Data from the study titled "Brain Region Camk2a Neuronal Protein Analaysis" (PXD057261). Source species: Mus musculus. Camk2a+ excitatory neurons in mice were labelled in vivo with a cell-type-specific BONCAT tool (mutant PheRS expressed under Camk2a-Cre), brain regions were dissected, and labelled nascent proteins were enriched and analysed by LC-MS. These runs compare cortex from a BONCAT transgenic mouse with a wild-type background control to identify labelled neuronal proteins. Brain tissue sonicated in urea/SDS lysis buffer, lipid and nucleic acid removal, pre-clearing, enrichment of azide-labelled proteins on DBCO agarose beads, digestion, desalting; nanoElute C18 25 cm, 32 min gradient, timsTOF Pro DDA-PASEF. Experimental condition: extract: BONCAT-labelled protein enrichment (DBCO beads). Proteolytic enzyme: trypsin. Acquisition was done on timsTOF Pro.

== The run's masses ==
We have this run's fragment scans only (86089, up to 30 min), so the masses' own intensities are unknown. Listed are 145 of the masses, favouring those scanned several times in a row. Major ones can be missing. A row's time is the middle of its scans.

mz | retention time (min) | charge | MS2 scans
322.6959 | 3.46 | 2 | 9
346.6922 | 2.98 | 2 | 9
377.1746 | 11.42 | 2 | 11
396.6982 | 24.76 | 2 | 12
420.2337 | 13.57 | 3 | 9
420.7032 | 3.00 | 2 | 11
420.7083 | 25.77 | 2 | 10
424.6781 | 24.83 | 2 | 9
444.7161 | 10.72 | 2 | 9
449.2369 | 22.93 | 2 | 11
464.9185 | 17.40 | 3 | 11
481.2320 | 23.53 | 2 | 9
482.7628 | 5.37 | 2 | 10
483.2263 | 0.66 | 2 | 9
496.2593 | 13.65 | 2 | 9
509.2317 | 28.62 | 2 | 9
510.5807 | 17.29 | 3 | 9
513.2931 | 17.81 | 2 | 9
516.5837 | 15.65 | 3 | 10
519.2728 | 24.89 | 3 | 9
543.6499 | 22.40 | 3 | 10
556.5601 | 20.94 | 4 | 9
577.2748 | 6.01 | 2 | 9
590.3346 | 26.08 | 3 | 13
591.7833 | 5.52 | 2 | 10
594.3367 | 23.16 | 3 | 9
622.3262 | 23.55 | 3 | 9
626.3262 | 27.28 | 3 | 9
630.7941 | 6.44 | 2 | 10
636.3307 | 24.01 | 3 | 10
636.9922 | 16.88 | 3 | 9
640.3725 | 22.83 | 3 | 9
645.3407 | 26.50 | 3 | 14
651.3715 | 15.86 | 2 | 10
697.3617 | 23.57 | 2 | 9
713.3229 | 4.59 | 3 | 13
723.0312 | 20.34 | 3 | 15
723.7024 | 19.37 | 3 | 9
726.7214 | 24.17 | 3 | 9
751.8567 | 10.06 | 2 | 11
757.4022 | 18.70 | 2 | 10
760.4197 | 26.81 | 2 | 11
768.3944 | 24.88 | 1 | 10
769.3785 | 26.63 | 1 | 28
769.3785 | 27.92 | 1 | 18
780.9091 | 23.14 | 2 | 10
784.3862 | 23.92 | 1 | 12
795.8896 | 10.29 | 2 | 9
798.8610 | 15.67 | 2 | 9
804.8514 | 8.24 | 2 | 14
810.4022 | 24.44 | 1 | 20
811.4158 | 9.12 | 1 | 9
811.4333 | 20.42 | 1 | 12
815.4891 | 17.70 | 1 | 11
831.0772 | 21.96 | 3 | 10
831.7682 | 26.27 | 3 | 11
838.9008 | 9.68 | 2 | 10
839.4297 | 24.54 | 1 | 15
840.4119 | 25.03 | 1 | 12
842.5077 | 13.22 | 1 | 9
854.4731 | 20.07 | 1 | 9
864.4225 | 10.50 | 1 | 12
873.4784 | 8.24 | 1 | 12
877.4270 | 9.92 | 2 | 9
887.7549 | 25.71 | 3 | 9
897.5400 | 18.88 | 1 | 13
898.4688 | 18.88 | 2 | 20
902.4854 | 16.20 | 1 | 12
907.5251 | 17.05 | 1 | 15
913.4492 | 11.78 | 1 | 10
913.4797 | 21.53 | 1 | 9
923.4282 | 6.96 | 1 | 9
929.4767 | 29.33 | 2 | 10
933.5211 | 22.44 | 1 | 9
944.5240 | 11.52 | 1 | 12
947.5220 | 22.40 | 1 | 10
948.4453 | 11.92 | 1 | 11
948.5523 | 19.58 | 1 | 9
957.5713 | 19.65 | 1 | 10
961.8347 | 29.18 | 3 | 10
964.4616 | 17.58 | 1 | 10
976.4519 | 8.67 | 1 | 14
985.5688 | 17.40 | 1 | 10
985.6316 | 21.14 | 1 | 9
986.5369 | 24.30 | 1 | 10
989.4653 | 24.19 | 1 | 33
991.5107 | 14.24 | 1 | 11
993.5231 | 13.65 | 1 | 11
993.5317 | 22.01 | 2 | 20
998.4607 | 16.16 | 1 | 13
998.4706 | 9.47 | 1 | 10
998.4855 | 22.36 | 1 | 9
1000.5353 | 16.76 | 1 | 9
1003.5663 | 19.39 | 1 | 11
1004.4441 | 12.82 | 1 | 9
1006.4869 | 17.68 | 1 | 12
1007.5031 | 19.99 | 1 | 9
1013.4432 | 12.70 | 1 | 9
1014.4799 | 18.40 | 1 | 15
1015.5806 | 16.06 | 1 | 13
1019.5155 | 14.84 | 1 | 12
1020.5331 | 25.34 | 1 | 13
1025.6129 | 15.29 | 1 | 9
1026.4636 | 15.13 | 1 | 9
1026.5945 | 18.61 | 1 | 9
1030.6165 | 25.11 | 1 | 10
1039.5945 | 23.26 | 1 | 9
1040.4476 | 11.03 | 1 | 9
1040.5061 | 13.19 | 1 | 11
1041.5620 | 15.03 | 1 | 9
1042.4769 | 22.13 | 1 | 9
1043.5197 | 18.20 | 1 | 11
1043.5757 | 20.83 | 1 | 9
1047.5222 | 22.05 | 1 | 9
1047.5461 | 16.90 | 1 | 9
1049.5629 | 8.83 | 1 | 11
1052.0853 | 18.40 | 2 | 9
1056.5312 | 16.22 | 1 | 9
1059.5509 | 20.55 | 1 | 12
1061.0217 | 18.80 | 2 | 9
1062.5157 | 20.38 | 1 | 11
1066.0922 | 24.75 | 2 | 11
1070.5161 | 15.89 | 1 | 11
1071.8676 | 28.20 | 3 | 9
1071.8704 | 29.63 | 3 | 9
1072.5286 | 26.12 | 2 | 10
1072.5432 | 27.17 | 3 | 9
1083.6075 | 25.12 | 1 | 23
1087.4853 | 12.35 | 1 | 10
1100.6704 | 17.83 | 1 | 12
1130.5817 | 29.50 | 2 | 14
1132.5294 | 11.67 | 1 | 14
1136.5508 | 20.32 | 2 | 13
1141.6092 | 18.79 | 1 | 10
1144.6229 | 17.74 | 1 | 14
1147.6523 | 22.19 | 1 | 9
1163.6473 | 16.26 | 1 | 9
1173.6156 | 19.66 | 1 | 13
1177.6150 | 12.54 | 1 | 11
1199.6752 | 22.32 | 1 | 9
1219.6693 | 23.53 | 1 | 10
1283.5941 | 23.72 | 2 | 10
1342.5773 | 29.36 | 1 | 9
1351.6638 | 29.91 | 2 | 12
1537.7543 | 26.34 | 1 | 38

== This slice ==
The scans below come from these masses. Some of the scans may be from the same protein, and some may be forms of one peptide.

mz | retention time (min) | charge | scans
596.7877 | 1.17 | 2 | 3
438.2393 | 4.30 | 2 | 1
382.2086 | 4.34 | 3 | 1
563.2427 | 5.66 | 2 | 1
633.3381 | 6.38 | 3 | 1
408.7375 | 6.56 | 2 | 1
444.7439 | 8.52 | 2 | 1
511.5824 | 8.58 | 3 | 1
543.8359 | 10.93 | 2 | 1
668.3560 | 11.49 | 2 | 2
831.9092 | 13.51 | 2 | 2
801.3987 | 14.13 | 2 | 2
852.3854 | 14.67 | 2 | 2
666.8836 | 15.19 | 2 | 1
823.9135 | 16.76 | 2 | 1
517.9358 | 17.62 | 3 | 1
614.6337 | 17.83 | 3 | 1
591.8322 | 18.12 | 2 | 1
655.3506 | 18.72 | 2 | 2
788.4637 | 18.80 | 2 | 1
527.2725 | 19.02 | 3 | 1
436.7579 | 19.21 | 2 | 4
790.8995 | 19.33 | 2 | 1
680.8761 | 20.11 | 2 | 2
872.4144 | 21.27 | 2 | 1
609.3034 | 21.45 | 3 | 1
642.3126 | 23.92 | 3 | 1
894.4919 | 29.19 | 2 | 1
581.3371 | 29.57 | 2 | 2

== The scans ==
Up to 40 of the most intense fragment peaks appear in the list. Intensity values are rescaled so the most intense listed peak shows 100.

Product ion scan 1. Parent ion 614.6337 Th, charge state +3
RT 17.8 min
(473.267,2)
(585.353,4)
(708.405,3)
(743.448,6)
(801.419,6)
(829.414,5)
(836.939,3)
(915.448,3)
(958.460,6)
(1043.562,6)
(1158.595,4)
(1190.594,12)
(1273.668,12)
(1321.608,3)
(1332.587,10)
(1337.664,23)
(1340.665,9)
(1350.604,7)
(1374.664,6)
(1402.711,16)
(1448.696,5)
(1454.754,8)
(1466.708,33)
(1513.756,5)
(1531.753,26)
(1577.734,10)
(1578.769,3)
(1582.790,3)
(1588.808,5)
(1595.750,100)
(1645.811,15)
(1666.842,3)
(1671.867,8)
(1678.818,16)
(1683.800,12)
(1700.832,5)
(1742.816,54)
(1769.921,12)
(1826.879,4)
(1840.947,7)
Peptide: VFEEFM[+15.9949]QGDAEVLRR (almost certain)
Peak assignments: 743.448 [y6] | 1043.562 [y9] | 1190.594 [y10] | 1337.664 [y11] | 1466.708 [y12] | 1595.750 [y13] | 1742.816 [y14] | 1273.668 [y11-CH4SO] | 1402.711 [y12-CH4SO] | 1448.696 [y12-H2O] | 1531.753 [y13-CH4SO] | 1577.734 [y13-H2O] | 1678.818 [y14-CH4SO]

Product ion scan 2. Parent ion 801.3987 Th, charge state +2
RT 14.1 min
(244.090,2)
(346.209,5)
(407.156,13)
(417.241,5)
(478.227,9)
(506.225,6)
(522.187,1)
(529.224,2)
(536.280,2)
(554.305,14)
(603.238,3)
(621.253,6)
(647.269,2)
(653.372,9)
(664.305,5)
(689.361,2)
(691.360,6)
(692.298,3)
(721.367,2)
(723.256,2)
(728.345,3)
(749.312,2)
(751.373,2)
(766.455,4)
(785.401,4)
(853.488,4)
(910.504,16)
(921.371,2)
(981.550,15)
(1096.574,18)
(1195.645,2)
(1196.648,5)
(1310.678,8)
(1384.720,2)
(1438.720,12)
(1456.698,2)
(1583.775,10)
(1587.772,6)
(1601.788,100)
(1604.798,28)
Peptide: YGADVDAGSIVHAAQK (almost certain)
Peak assignments: 346.209 [y3] | 417.241 [y4] | 554.305 [y5] | 653.372 [y6] | 766.455 [y7] | 853.488 [y8] | 910.504 [y9] | 981.550 [y10] | 1096.574 [y11] | 1195.645 [y12] | 1310.678 [y13] | 691.360 [y14++] | 1438.720 [y15] | 407.156 [b4] | 506.225 [b5] | 621.253 [b6] | 692.298 [b7] | 749.312 [b8] | 728.345 [b15++] | 603.238 [b6-H2O] | 478.227 [a5] | 1601.788 [prec]

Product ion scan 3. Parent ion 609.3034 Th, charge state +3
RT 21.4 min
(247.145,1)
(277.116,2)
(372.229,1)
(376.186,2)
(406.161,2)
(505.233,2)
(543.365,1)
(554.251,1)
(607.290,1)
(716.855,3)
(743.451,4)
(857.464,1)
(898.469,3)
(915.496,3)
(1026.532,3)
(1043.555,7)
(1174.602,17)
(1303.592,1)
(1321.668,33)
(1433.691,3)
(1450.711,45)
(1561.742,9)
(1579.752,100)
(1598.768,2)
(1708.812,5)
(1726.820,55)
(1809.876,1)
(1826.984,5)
Compared with scan 1, this peptide measures about 15.99 Da lighter. Recurring here: scan 1's y6 and y9. Moved by the same mass: scan 1's y10 to 1174.602, y11 to 1321.668, y12 to 1450.711, y13 to 1579.752, y14 to 1726.820.
Peptide: VFEEFMQGDAEVLRR (almost certain)
Peak assignments: 743.451 [y6] | 372.229 [y6++] | 915.496 [y8] | 1043.555 [y9] | 1174.602 [y10] | 1321.668 [y11] | 1450.711 [y12] | 1579.752 [y13] | 1726.820 [y14] | 247.145 [b2] | 376.186 [b3] | 505.233 [b4] | 898.469 [y8-NH3] | 1026.532 [y9-NH3] | 1433.691 [y12-NH3] | 716.855 [y12-H2O++] | 1561.742 [y13-H2O] | 1708.812 [y14-H2O] | 277.116 [int. FE] | 406.161 [int. FEE]

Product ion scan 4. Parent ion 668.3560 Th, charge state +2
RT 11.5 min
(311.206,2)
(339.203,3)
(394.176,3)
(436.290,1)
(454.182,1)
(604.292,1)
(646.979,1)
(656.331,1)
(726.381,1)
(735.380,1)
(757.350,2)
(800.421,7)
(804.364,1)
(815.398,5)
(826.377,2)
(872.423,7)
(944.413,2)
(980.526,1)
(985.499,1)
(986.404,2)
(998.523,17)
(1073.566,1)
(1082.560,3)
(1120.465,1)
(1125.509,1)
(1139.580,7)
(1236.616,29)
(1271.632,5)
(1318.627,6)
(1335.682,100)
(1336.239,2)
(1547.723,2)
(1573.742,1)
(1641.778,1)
Peptide: VPGPIGPNTGPSSR (highly likely)
Peak assignments: 815.398 [y8] | 872.423 [y9] | 985.499 [y10] | 1082.560 [y11] | 1139.580 [y12] | 1236.616 [y13]

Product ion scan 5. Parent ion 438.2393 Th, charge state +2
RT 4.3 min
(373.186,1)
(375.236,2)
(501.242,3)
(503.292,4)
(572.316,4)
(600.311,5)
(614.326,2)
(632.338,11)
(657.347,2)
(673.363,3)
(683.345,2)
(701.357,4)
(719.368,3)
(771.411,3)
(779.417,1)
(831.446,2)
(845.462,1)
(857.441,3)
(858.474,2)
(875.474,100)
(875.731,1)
Peptide: SREQVTR (almost certain)
Peak assignments: 375.236 [y3] | 503.292 [y4] | 632.338 [y5] | 373.186 [b3] | 501.242 [b4] | 600.311 [b5] | 701.357 [b6] | 614.326 [y5-H2O] | 771.411 [y6-NH3] | 683.345 [b6-H2O] | 572.316 [a5] | 673.363 [a6] | 875.474 [prec]

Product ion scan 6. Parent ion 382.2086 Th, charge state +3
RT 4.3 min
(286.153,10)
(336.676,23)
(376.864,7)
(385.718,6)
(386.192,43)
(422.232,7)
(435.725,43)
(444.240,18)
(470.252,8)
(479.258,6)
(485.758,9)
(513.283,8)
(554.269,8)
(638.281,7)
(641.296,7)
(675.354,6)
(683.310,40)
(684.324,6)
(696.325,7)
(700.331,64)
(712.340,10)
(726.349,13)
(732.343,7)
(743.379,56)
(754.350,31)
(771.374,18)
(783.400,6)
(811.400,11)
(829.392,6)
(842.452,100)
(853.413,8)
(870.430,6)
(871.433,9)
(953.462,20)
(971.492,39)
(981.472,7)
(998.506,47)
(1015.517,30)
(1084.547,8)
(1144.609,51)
Peptide: REREEAVQK (highly likely)
Peak assignments: 286.153 [b2] | 700.331 [b5] | 771.374 [b6] | 386.192 [b6++] | 870.430 [b7] | 435.725 [b7++] | 998.506 [b8] | 842.452 [y7-NH3] | 971.492 [y8-NH3] | 485.758 [y8-H2O++] | 554.269 [b4-NH3] | 683.310 [b5-NH3] | 754.350 [b6-NH3] | 853.413 [b7-NH3] | 981.472 [b8-NH3] | 743.379 [a6] | 1144.609 [prec]

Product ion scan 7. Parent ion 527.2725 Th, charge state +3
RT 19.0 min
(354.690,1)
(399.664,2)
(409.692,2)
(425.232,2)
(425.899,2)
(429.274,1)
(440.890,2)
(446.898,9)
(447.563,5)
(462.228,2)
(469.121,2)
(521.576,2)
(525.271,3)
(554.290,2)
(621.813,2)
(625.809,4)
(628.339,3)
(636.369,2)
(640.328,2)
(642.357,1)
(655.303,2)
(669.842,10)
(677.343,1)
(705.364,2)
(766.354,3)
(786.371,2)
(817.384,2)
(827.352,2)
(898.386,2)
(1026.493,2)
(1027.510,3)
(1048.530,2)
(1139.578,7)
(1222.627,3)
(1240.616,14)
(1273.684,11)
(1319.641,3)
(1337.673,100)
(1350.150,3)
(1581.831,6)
Peptide: ELPTLKDM[+15.9949]DFLNK (almost certain)
Peak assignments: 898.386 [y7] | 1026.493 [y8] | 1139.578 [y9] | 1240.616 [y10] | 1337.673 [y11] | 1319.641 [b11] | 766.354 [y6-NH3] | 1222.627 [y10-H2O]

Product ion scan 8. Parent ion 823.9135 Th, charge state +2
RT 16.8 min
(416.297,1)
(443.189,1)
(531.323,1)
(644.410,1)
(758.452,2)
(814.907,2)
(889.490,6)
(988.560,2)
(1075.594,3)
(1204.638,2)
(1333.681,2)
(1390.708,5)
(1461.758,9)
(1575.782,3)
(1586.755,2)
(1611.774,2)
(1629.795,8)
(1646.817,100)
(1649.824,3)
Peptide: ANAGEESVMNLDKLR (almost certain)
Peak assignments: 416.297 [y3] | 531.323 [y4] | 644.410 [y5] | 758.452 [y6] | 889.490 [y7] | 988.560 [y8] | 1075.594 [y9] | 1204.638 [y10] | 1333.681 [y11] | 1390.708 [y12] | 1575.782 [y14] | 443.189 [b5] | 814.907 [prec-H2O++] | 1646.817 [prec]

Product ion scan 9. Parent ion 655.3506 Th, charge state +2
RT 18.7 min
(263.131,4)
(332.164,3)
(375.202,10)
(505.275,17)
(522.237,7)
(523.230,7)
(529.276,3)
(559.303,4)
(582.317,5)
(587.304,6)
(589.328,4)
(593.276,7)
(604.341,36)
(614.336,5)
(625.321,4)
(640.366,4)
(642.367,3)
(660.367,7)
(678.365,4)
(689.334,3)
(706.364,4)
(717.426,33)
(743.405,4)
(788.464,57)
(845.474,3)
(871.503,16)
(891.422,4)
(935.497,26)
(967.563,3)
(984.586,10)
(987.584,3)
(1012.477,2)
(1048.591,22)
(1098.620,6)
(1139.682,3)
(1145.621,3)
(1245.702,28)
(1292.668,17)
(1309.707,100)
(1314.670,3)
Peptide: FNLM[+15.9949]AIVSDRK (almost certain)
Peak assignments: 505.275 [y4] | 604.341 [y5] | 717.426 [y6] | 788.464 [y7] | 935.497 [y8] | 1048.591 [y9] | 375.202 [b3] | 522.237 [b4] | 593.276 [b5] | 706.364 [b6] | 871.503 [y8-CH4SO] | 984.586 [y9-CH4SO] | 529.276 [b5-CH4SO] | 689.334 [b6-NH3] | 678.365 [a6] | 332.164 [int. LM[+15.9949]A]

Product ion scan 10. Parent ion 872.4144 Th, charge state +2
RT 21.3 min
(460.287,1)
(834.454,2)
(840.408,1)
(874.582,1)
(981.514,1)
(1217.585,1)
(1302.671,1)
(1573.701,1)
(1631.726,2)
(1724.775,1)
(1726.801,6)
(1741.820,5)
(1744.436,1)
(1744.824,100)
Peptide: LGTDESC[+57.0215]FNM[+15.9949]ILATR (highly likely)
Peak assignments: 460.287 [y4] | 834.454 [y7] | 981.514 [y8] | 1573.701 [y13] | 840.408 [prec-CH4SO++]

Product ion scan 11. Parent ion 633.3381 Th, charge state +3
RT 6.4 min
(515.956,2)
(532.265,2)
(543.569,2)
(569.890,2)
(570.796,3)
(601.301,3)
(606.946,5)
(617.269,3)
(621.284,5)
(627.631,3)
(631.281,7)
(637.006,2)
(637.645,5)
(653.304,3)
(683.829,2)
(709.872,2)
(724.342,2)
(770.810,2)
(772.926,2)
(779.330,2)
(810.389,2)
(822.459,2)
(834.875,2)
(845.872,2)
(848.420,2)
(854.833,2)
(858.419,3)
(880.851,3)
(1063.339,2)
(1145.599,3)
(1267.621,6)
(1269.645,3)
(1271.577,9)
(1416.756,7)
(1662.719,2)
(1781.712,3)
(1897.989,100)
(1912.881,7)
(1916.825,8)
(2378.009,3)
Peptide: unassigned

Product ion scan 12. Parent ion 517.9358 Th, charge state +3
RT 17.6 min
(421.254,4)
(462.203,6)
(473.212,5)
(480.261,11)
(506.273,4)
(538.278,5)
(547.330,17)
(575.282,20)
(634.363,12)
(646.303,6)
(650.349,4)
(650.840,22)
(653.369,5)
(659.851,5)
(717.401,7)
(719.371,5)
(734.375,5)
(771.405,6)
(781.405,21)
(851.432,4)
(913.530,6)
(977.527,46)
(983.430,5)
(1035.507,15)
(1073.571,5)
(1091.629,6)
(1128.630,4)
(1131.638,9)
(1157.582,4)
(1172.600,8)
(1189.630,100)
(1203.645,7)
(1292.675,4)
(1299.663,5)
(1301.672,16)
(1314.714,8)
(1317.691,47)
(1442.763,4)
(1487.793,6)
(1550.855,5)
Peptide: TM[+15.9949]VNLPVM[+15.9949]SPFRK (highly likely)
Peak assignments: 547.330 [y4] | 634.363 [y5] | 781.405 [y6] | 977.527 [y8] | 462.203 [b4] | 575.282 [b5] | 771.405 [b7] | 717.401 [y6-CH4SO] | 480.261 [y8-H2O++] | 1073.571 [y9-NH3]

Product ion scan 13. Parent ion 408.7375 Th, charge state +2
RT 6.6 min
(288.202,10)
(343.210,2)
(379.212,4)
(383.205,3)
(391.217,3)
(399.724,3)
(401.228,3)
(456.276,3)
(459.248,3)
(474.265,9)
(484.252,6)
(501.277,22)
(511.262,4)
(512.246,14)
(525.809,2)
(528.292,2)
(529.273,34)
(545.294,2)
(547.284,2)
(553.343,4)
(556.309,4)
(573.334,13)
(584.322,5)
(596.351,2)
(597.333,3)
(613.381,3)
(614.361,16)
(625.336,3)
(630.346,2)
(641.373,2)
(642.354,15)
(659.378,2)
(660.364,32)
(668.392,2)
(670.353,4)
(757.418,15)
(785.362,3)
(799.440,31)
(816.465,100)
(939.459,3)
Peptide: RSVGELR (highly likely)
Peak assignments: 288.202 [y2] | 474.265 [y4] | 573.334 [y5] | 660.364 [y6] | 343.210 [b3] | 529.273 [b5] | 642.354 [b6] | 556.309 [y5-NH3] | 383.205 [b4-NH3] | 511.262 [b5-H2O] | 512.246 [b5-NH3] | 501.277 [a5] | 614.361 [a6] | 816.465 [prec]

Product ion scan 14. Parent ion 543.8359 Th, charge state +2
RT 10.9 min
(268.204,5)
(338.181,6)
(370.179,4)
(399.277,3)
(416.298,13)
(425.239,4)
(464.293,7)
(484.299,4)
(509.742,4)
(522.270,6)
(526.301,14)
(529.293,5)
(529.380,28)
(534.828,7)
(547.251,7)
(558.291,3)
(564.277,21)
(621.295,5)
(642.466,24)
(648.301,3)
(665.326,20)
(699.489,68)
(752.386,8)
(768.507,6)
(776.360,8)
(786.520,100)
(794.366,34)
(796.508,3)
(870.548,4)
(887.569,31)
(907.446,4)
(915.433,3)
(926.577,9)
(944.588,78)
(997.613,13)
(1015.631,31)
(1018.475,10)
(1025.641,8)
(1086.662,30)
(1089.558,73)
Peptide: AAGTSGLILKR (almost certain)
Peak assignments: 416.298 [y3] | 529.380 [y4] | 642.466 [y5] | 699.489 [y6] | 786.520 [y7] | 887.569 [y8] | 944.588 [y9] | 1015.631 [y10] | 558.291 [b7] | 768.507 [y7-H2O] | 870.548 [y8-NH3] | 926.577 [y9-H2O] | 997.613 [y10-H2O] | 534.828 [prec-H2O++] | 1086.662 [prec]

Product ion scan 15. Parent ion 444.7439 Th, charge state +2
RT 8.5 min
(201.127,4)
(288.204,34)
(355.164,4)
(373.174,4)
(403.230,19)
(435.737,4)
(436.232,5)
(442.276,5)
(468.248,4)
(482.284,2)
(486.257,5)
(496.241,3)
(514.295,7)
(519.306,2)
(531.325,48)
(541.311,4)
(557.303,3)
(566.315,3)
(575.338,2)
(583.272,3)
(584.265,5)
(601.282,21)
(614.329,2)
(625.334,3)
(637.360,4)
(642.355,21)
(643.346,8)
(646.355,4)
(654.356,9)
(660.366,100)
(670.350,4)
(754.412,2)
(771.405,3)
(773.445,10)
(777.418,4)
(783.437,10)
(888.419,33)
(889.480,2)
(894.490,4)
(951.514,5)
Peptide: DLEKDIR (almost certain)
Peak assignments: 288.204 [y2] | 403.230 [y3] | 531.325 [y4] | 660.366 [y5] | 773.445 [y6] | 486.257 [b4] | 601.282 [b5] | 514.295 [y4-NH3] | 642.355 [y5-H2O] | 643.346 [y5-NH3] | 468.248 [b4-H2O] | 583.272 [b5-H2O] | 584.265 [b5-NH3] | 201.127 [a2] | 435.737 [prec-H2O++] | 436.232 [prec-NH3++] | 355.164 [int. EKD-H2O] | 373.174 [int. EKD]

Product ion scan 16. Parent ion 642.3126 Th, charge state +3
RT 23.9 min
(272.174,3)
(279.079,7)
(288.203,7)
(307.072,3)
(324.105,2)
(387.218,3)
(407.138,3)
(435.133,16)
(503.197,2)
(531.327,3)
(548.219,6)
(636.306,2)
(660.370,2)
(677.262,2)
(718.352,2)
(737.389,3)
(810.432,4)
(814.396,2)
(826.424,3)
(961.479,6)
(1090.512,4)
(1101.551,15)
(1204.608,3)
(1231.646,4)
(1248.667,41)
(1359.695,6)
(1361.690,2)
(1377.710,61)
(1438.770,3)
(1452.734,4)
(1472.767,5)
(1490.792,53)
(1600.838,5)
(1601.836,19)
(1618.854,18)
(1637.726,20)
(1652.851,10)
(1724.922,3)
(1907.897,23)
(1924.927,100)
Relative to scan 15, this peptide measures about 1036.44 Da heavier. Recurring here: that scan's y2, y4 and y5. Moved by the same mass: scan 15's b5 to 1637.726 (b13 here).
Peptide: C[+39.9949]YQLEFGRDLEKDIR (more likely than not)
Peak assignments: 288.203 [y2] | 531.327 [y4] | 660.370 [y5] | 1248.667 [y10] | 1377.710 [y11] | 1490.792 [y12] | 1618.854 [y13] | 307.072 [b2] | 435.133 [b3] | 548.219 [b4] | 677.262 [b5] | 1637.726 [b13] | 1231.646 [y10-NH3] | 1359.695 [y11-H2O] | 1472.767 [y12-H2O] | 737.389 [y12-NH3++] | 1600.838 [y13-H2O] | 1601.836 [y13-NH3] | 279.079 [a2] | 407.138 [a3] | 636.306 [prec-H2O+++] | 1924.927 [prec]

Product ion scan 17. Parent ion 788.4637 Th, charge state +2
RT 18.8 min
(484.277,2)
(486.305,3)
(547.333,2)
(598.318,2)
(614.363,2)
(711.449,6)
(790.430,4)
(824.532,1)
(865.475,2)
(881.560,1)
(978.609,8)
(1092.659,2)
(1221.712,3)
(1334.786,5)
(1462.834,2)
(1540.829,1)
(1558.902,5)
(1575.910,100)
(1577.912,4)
Peptide: LQLENPGLPKPLTR (almost certain)
Peak assignments: 486.305 [y4] | 711.449 [y6] | 824.532 [y7] | 881.560 [y8] | 978.609 [y9] | 1092.659 [y10] | 1221.712 [y11] | 1334.786 [y12] | 1462.834 [y13] | 484.277 [b4] | 598.318 [b5] | 865.475 [b8]

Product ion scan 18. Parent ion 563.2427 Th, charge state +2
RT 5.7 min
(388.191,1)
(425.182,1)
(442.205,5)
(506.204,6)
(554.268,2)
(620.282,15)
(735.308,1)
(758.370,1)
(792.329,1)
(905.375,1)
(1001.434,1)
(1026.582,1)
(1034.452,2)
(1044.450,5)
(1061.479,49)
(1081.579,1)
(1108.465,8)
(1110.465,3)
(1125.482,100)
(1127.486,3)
Peptide: RSM[+15.9949]DPSC[+57.0215]TR (highly likely)
Peak assignments: 620.282 [y5] | 735.308 [y6] | 506.204 [b4] | 905.375 [y8-CH4SO] | 442.205 [b4-CH4SO] | 1125.482 [prec]

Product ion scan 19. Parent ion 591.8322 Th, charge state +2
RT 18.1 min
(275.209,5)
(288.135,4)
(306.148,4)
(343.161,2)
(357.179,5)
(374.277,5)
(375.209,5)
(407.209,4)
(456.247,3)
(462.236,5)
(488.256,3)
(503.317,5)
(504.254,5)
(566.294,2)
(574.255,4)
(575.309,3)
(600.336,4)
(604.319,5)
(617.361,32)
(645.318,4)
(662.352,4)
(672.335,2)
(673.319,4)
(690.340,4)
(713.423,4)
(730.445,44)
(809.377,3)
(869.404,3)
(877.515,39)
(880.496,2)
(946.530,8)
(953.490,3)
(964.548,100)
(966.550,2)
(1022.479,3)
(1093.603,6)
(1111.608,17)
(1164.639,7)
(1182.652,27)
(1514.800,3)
Peptide: AFSFLNEVKK (almost certain)
Peak assignments: 275.209 [y2] | 374.277 [y3] | 503.317 [y4] | 617.361 [y5] | 730.445 [y6] | 877.515 [y7] | 964.548 [y8] | 1111.608 [y9] | 306.148 [b3] | 566.294 [b5] | 809.377 [b7] | 600.336 [y5-NH3] | 713.423 [y6-NH3] | 946.530 [y8-H2O] | 1093.603 [y9-H2O] | 288.135 [b3-H2O] | 1182.652 [prec] | 343.161 [int. NEV] | 357.179 [int. LNE] | 456.247 [int. LNEV] | 462.236 [int. SFLN]

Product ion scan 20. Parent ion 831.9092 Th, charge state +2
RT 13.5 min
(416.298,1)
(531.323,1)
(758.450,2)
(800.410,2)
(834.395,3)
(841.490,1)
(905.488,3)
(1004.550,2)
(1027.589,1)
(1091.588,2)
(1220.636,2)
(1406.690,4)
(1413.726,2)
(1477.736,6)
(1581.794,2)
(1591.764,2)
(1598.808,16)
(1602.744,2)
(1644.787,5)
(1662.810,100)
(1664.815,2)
Compared with scan 8, the neutral mass is about 15.99 Da heavier. Shared peaks include scan 8's y3, y4 and y6. Shifted by that mass: that scan's y7 to 905.488, y8 to 1004.550, y9 to 1091.588, y10 to 1220.636, y12 to 1406.690.
Peptide: ANAGEESVM[+15.9949]NLDKLR (almost certain)
Peak assignments: 416.298 [y3] | 531.323 [y4] | 758.450 [y6] | 905.488 [y7] | 1004.550 [y8] | 1091.588 [y9] | 1220.636 [y10] | 1406.690 [y12] | 1477.736 [y13] | 1591.764 [y14] | 841.490 [y7-CH4SO] | 1027.589 [y9-CH4SO] | 1413.726 [y13-CH4SO] | 1662.810 [prec]

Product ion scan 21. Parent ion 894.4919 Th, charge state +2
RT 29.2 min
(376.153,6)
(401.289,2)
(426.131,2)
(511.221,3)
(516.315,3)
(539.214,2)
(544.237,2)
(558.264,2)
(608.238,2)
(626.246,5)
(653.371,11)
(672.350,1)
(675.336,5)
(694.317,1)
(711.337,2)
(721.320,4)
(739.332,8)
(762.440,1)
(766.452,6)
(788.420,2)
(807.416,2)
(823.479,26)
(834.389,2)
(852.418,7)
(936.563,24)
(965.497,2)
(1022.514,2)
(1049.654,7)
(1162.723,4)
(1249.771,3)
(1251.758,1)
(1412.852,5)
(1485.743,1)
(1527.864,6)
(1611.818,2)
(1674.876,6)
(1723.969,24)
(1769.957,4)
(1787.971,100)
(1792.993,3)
Peptide: IM[+15.9949]DYSLLLGIHDIIR (almost certain)
Peak assignments: 401.289 [y3] | 516.315 [y4] | 653.371 [y5] | 766.452 [y6] | 823.479 [y7] | 936.563 [y8] | 1049.654 [y9] | 1162.723 [y10] | 1249.771 [y11] | 1412.852 [y12] | 1527.864 [y13] | 1674.876 [y14] | 376.153 [b3] | 539.214 [b4] | 626.246 [b5] | 739.332 [b6] | 852.418 [b7] | 965.497 [b8] | 1022.514 [b9] | 608.238 [b5-H2O] | 675.336 [b6-CH4SO] | 721.320 [b6-H2O] | 788.420 [b7-CH4SO] | 511.221 [a4] | 711.337 [a6] | 1787.971 [prec] | 426.131 [int. M[+15.9949]DY]

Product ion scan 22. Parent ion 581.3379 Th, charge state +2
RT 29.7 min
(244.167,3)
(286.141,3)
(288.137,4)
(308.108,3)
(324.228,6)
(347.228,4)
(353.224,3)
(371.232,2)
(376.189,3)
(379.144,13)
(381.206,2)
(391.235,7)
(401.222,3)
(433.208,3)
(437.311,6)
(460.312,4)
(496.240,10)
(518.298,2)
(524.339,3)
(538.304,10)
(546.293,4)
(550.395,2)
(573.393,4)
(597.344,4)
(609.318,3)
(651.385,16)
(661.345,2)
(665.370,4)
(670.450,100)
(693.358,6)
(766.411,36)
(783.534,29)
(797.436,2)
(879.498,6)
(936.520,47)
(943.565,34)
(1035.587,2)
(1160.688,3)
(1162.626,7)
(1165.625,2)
Peptide: AFC[+57.0215]IPLLLSK (almost certain)
Peak assignments: 347.228 [y3] | 460.312 [y4] | 573.393 [y5] | 670.450 [y6] | 783.534 [y7] | 943.565 [y8] | 379.144 [b3] | 797.436 [b7-H2O] | 308.108 [int. FC[+57.0215]] | 324.228 [int. IPL] | 437.311 [int. IPLL]

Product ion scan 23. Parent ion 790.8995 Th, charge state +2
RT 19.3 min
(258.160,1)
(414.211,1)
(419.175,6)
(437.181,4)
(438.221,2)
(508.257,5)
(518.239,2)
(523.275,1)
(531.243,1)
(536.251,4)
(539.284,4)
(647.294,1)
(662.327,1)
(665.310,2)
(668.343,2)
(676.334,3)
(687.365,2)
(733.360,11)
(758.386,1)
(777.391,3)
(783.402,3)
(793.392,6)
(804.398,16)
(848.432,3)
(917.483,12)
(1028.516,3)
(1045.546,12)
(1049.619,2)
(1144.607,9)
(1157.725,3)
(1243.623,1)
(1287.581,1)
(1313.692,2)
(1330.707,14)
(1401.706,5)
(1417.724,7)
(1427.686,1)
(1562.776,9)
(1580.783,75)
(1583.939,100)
Peptide: YSWVQLAGHTGSFK (almost certain)
Peak assignments: 539.284 [y5] | 676.334 [y6] | 733.360 [y7] | 804.398 [y8] | 917.483 [y9] | 1045.546 [y10] | 523.275 [y10++] | 1144.607 [y11] | 1330.707 [y12] | 1417.724 [y13] | 437.181 [b3] | 536.251 [b4] | 777.391 [b6] | 848.432 [b7] | 1028.516 [y10-NH3] | 419.175 [b3-H2O] | 518.239 [b4-H2O] | 508.257 [a4] | 1580.783 [prec] | 414.211 [int. WVQ]

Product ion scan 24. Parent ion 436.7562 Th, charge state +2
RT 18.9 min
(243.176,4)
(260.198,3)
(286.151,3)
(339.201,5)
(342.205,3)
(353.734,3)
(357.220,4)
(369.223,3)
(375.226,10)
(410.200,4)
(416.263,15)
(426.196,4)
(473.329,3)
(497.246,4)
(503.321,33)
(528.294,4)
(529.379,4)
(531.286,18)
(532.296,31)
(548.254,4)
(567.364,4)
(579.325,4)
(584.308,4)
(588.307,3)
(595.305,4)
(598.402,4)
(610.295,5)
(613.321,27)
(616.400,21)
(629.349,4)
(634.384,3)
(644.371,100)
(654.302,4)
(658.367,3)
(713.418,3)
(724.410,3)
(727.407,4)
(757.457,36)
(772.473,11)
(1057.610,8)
Peptide: [+27.9949]-DLIKDLK (highly likely)
Peak assignments: 260.198 [y2] | 375.226 [y3] | 503.321 [y4] | 616.400 [y5] | 613.321 [b5] | 595.305 [b5-H2O] | 342.205 [a3]

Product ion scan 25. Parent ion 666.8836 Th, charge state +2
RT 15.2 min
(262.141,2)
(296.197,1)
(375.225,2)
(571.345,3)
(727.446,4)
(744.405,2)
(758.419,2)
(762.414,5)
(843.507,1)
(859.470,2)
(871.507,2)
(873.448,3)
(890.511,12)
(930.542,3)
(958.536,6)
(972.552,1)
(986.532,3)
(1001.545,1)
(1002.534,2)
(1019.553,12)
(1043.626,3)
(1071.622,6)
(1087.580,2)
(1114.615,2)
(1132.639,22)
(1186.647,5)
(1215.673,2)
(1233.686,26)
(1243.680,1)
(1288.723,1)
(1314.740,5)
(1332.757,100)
Peptide: VTLEYRPVIDK (almost certain)
Peak assignments: 262.141 [y2] | 375.225 [y3] | 571.345 [y5] | 727.446 [y6] | 890.511 [y7] | 1019.553 [y8] | 1132.639 [y9] | 1233.686 [y10] | 762.414 [b6] | 859.470 [b7] | 958.536 [b8] | 1071.622 [b9] | 1186.647 [b10] | 1001.545 [y8-H2O] | 1002.534 [y8-NH3] | 1215.673 [y10-H2O] | 296.197 [b3-H2O] | 744.405 [b6-H2O] | 930.542 [a8] | 1043.626 [a9] | 1332.757 [prec]

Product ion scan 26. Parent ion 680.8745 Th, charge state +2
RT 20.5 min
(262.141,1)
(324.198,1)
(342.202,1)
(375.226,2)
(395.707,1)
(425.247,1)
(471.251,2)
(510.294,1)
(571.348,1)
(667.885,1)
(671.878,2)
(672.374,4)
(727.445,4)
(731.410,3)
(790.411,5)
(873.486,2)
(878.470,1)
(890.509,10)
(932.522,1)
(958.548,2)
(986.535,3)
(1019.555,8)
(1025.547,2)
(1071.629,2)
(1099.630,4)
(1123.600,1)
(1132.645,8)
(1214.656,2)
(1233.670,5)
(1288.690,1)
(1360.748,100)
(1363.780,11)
Against scan 25, the neutral mass is about 27.98 Da heavier. Recurring here: that scan's y2, y3, y5, y6, y7, y8, y9 and y10. Moved by the same mass: scan 25's b6 to 790.411, b8 to 986.535, b10 to 1214.656.
Peptide: [+27.9949]-VTLEYRPVIDK (highly likely)
Peak assignments: 262.141 [y2] | 375.226 [y3] | 571.348 [y5] | 727.445 [y6] | 890.509 [y7] | 1019.555 [y8] | 1132.645 [y9] | 1233.670 [y10] | 342.202 [b3] | 471.251 [b4] | 790.411 [b6] | 395.707 [b6++] | 986.535 [b8] | 1099.630 [b9] | 1214.656 [b10] | 873.486 [y7-NH3] | 324.198 [b3-H2O] | 1071.629 [a9] | 671.878 [prec-H2O++] | 672.374 [prec-NH3++] | 1360.748 [prec]

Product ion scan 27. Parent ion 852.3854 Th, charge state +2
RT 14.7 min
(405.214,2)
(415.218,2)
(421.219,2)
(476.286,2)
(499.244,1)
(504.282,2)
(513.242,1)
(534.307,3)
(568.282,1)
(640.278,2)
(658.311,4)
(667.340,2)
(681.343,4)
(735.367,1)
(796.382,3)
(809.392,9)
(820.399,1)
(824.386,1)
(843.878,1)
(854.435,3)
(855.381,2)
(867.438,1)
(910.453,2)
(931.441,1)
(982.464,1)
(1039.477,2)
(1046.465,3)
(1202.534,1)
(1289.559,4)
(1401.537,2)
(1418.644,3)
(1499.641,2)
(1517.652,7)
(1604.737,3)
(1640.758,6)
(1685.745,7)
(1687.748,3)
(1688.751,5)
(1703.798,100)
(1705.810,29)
Peptide: VSVENEDSYM[+15.9949]LVM[+15.9949]R (highly likely)
Peak assignments: 421.219 [y3] | 534.307 [y4] | 681.343 [y5] | 931.441 [y7] | 1046.465 [y8] | 1289.559 [y10] | 1517.652 [y12] | 415.218 [b4] | 658.311 [b6] | 867.438 [y7-CH4SO] | 982.464 [y8-CH4SO] | 1499.641 [y12-H2O] | 843.878 [prec-NH3++]

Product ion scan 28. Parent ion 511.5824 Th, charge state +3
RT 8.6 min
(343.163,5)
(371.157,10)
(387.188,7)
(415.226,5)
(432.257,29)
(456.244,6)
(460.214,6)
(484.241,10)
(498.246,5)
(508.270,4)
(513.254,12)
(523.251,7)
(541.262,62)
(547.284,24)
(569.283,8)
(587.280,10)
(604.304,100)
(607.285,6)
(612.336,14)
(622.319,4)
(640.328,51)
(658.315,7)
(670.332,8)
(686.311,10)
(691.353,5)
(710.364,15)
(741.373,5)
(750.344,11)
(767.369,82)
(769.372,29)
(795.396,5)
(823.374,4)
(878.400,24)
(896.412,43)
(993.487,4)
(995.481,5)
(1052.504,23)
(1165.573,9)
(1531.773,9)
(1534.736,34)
Peptide: RSSEPEHYC[+57.0215]LVR (highly likely)
Peak assignments: 710.364 [y5] | 460.214 [b4] | 686.311 [b6] | 823.374 [b7] | 658.315 [a6]

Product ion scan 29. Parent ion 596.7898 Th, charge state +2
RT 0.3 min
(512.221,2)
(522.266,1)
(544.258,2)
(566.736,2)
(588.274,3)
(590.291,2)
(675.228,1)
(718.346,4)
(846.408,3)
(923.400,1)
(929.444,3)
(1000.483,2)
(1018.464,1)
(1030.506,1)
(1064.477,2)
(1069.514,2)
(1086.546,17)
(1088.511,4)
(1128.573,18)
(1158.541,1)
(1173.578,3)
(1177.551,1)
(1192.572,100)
Peptide: KAM[+15.9949]QGAGTQER (highly likely)
Peak assignments: 590.291 [y5] | 718.346 [y7] | 846.408 [y8] | 1064.477 [y10] | 1018.464 [b10] | 929.444 [y9-CH4SO] | 1000.483 [y10-CH4SO] | 588.274 [prec-NH3++] | 1192.572 [prec]

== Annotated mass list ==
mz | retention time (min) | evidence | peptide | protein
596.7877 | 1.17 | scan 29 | KAM[+15.9949]QGAGTQER | Anxa7
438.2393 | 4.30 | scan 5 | SREQVTR | Itpka
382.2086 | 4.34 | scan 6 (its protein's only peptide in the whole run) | REREEAVQK | Zrsr2-ps1 (or a close relative) (rests on one peptide)
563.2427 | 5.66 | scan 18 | RSM[+15.9949]DPSC[+57.0215]TR | Myadm
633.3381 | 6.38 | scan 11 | not assigned | -
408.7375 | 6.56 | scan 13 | RSVGELR | Itpka
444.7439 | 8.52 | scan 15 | DLEKDIR | Anxa7
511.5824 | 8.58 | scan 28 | RSSEPEHYC[+57.0215]LVR | Itpka
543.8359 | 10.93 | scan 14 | AAGTSGLILKR | Itpka
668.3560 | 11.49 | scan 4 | VPGPIGPNTGPSSR | Derpc
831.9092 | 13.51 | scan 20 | ANAGEESVM[+15.9949]NLDKLR | Sdha
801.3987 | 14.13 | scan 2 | YGADVDAGSIVHAAQK | Elfn2
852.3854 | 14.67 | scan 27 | VSVENEDSYM[+15.9949]LVM[+15.9949]R | Pip4k2c
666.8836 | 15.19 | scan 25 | VTLEYRPVIDK | Sdha
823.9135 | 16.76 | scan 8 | ANAGEESVMNLDKLR | Sdha
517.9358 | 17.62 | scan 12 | TM[+15.9949]VNLPVM[+15.9949]SPFRK | Itpka
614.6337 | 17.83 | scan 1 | VFEEFM[+15.9949]QGDAEVLRR | Itpka
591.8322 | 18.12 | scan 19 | AFSFLNEVKK | Vamp7
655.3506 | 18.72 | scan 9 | FNLM[+15.9949]AIVSDRK | Uchl5
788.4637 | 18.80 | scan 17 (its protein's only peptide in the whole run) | LQLENPGLPKPLTR | Cdk18 (rests on one peptide)
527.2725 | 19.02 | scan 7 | ELPTLKDM[+15.9949]DFLNK | Pip4k2c
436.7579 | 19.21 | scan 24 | [+27.9949]-DLIKDLK | Anxa7 (or a close relative)
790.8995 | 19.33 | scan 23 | YSWVQLAGHTGSFK | Itpka
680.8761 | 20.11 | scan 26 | [+27.9949]-VTLEYRPVIDK | Sdha
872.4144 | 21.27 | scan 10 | LGTDESC[+57.0215]FNM[+15.9949]ILATR | Anxa7
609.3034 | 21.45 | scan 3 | VFEEFMQGDAEVLRR | Itpka
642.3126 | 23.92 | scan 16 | C[+39.9949]YQLEFGRDLEKDIR (uncertain) | Anxa7, if the peptide is right
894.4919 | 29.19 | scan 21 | IM[+15.9949]DYSLLLGIHDIIR | Pip4k2c
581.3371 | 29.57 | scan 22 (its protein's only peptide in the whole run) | AFC[+57.0215]IPLLLSK | Zfp729b (rests on one peptide)

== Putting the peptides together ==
- Scans 1, 3, 5, 12, 13, 14, 23 and 28: 7 peptides of Inositol-trisphosphate 3-kinase A (Itpka, Q8R071). These scans cover residues 29-35, 170-182, 184-219 and 349-370 of its 459 residues.
- Scans 7, 21 and 27: 3 peptides of Phosphatidylinositol 5-phosphate 4-kinase type-2 gamma (Pip4k2c, Q91XU3). These scans cover residues 191-204, 236-248 and 278-292 of its 421 residues.
- Scans 8, 20, 25 and 26: 2 peptides of Succinate dehydrogenase [ubiquinone] flavoprotein subunit, mitochondrial (Sdha, Q8K2B3). These scans cover residues 486-500 and 637-647 of its 664 residues.
- Scans 10, 15, 24 and 29: 4 peptides of Annexin A7 (Anxa7, Q07076). These scans cover residues 209-215, 243-253, 281-287 and 332-346 of its 463 residues. 1 of the peptides could also come from a close relative. Scan 16 may belong here too.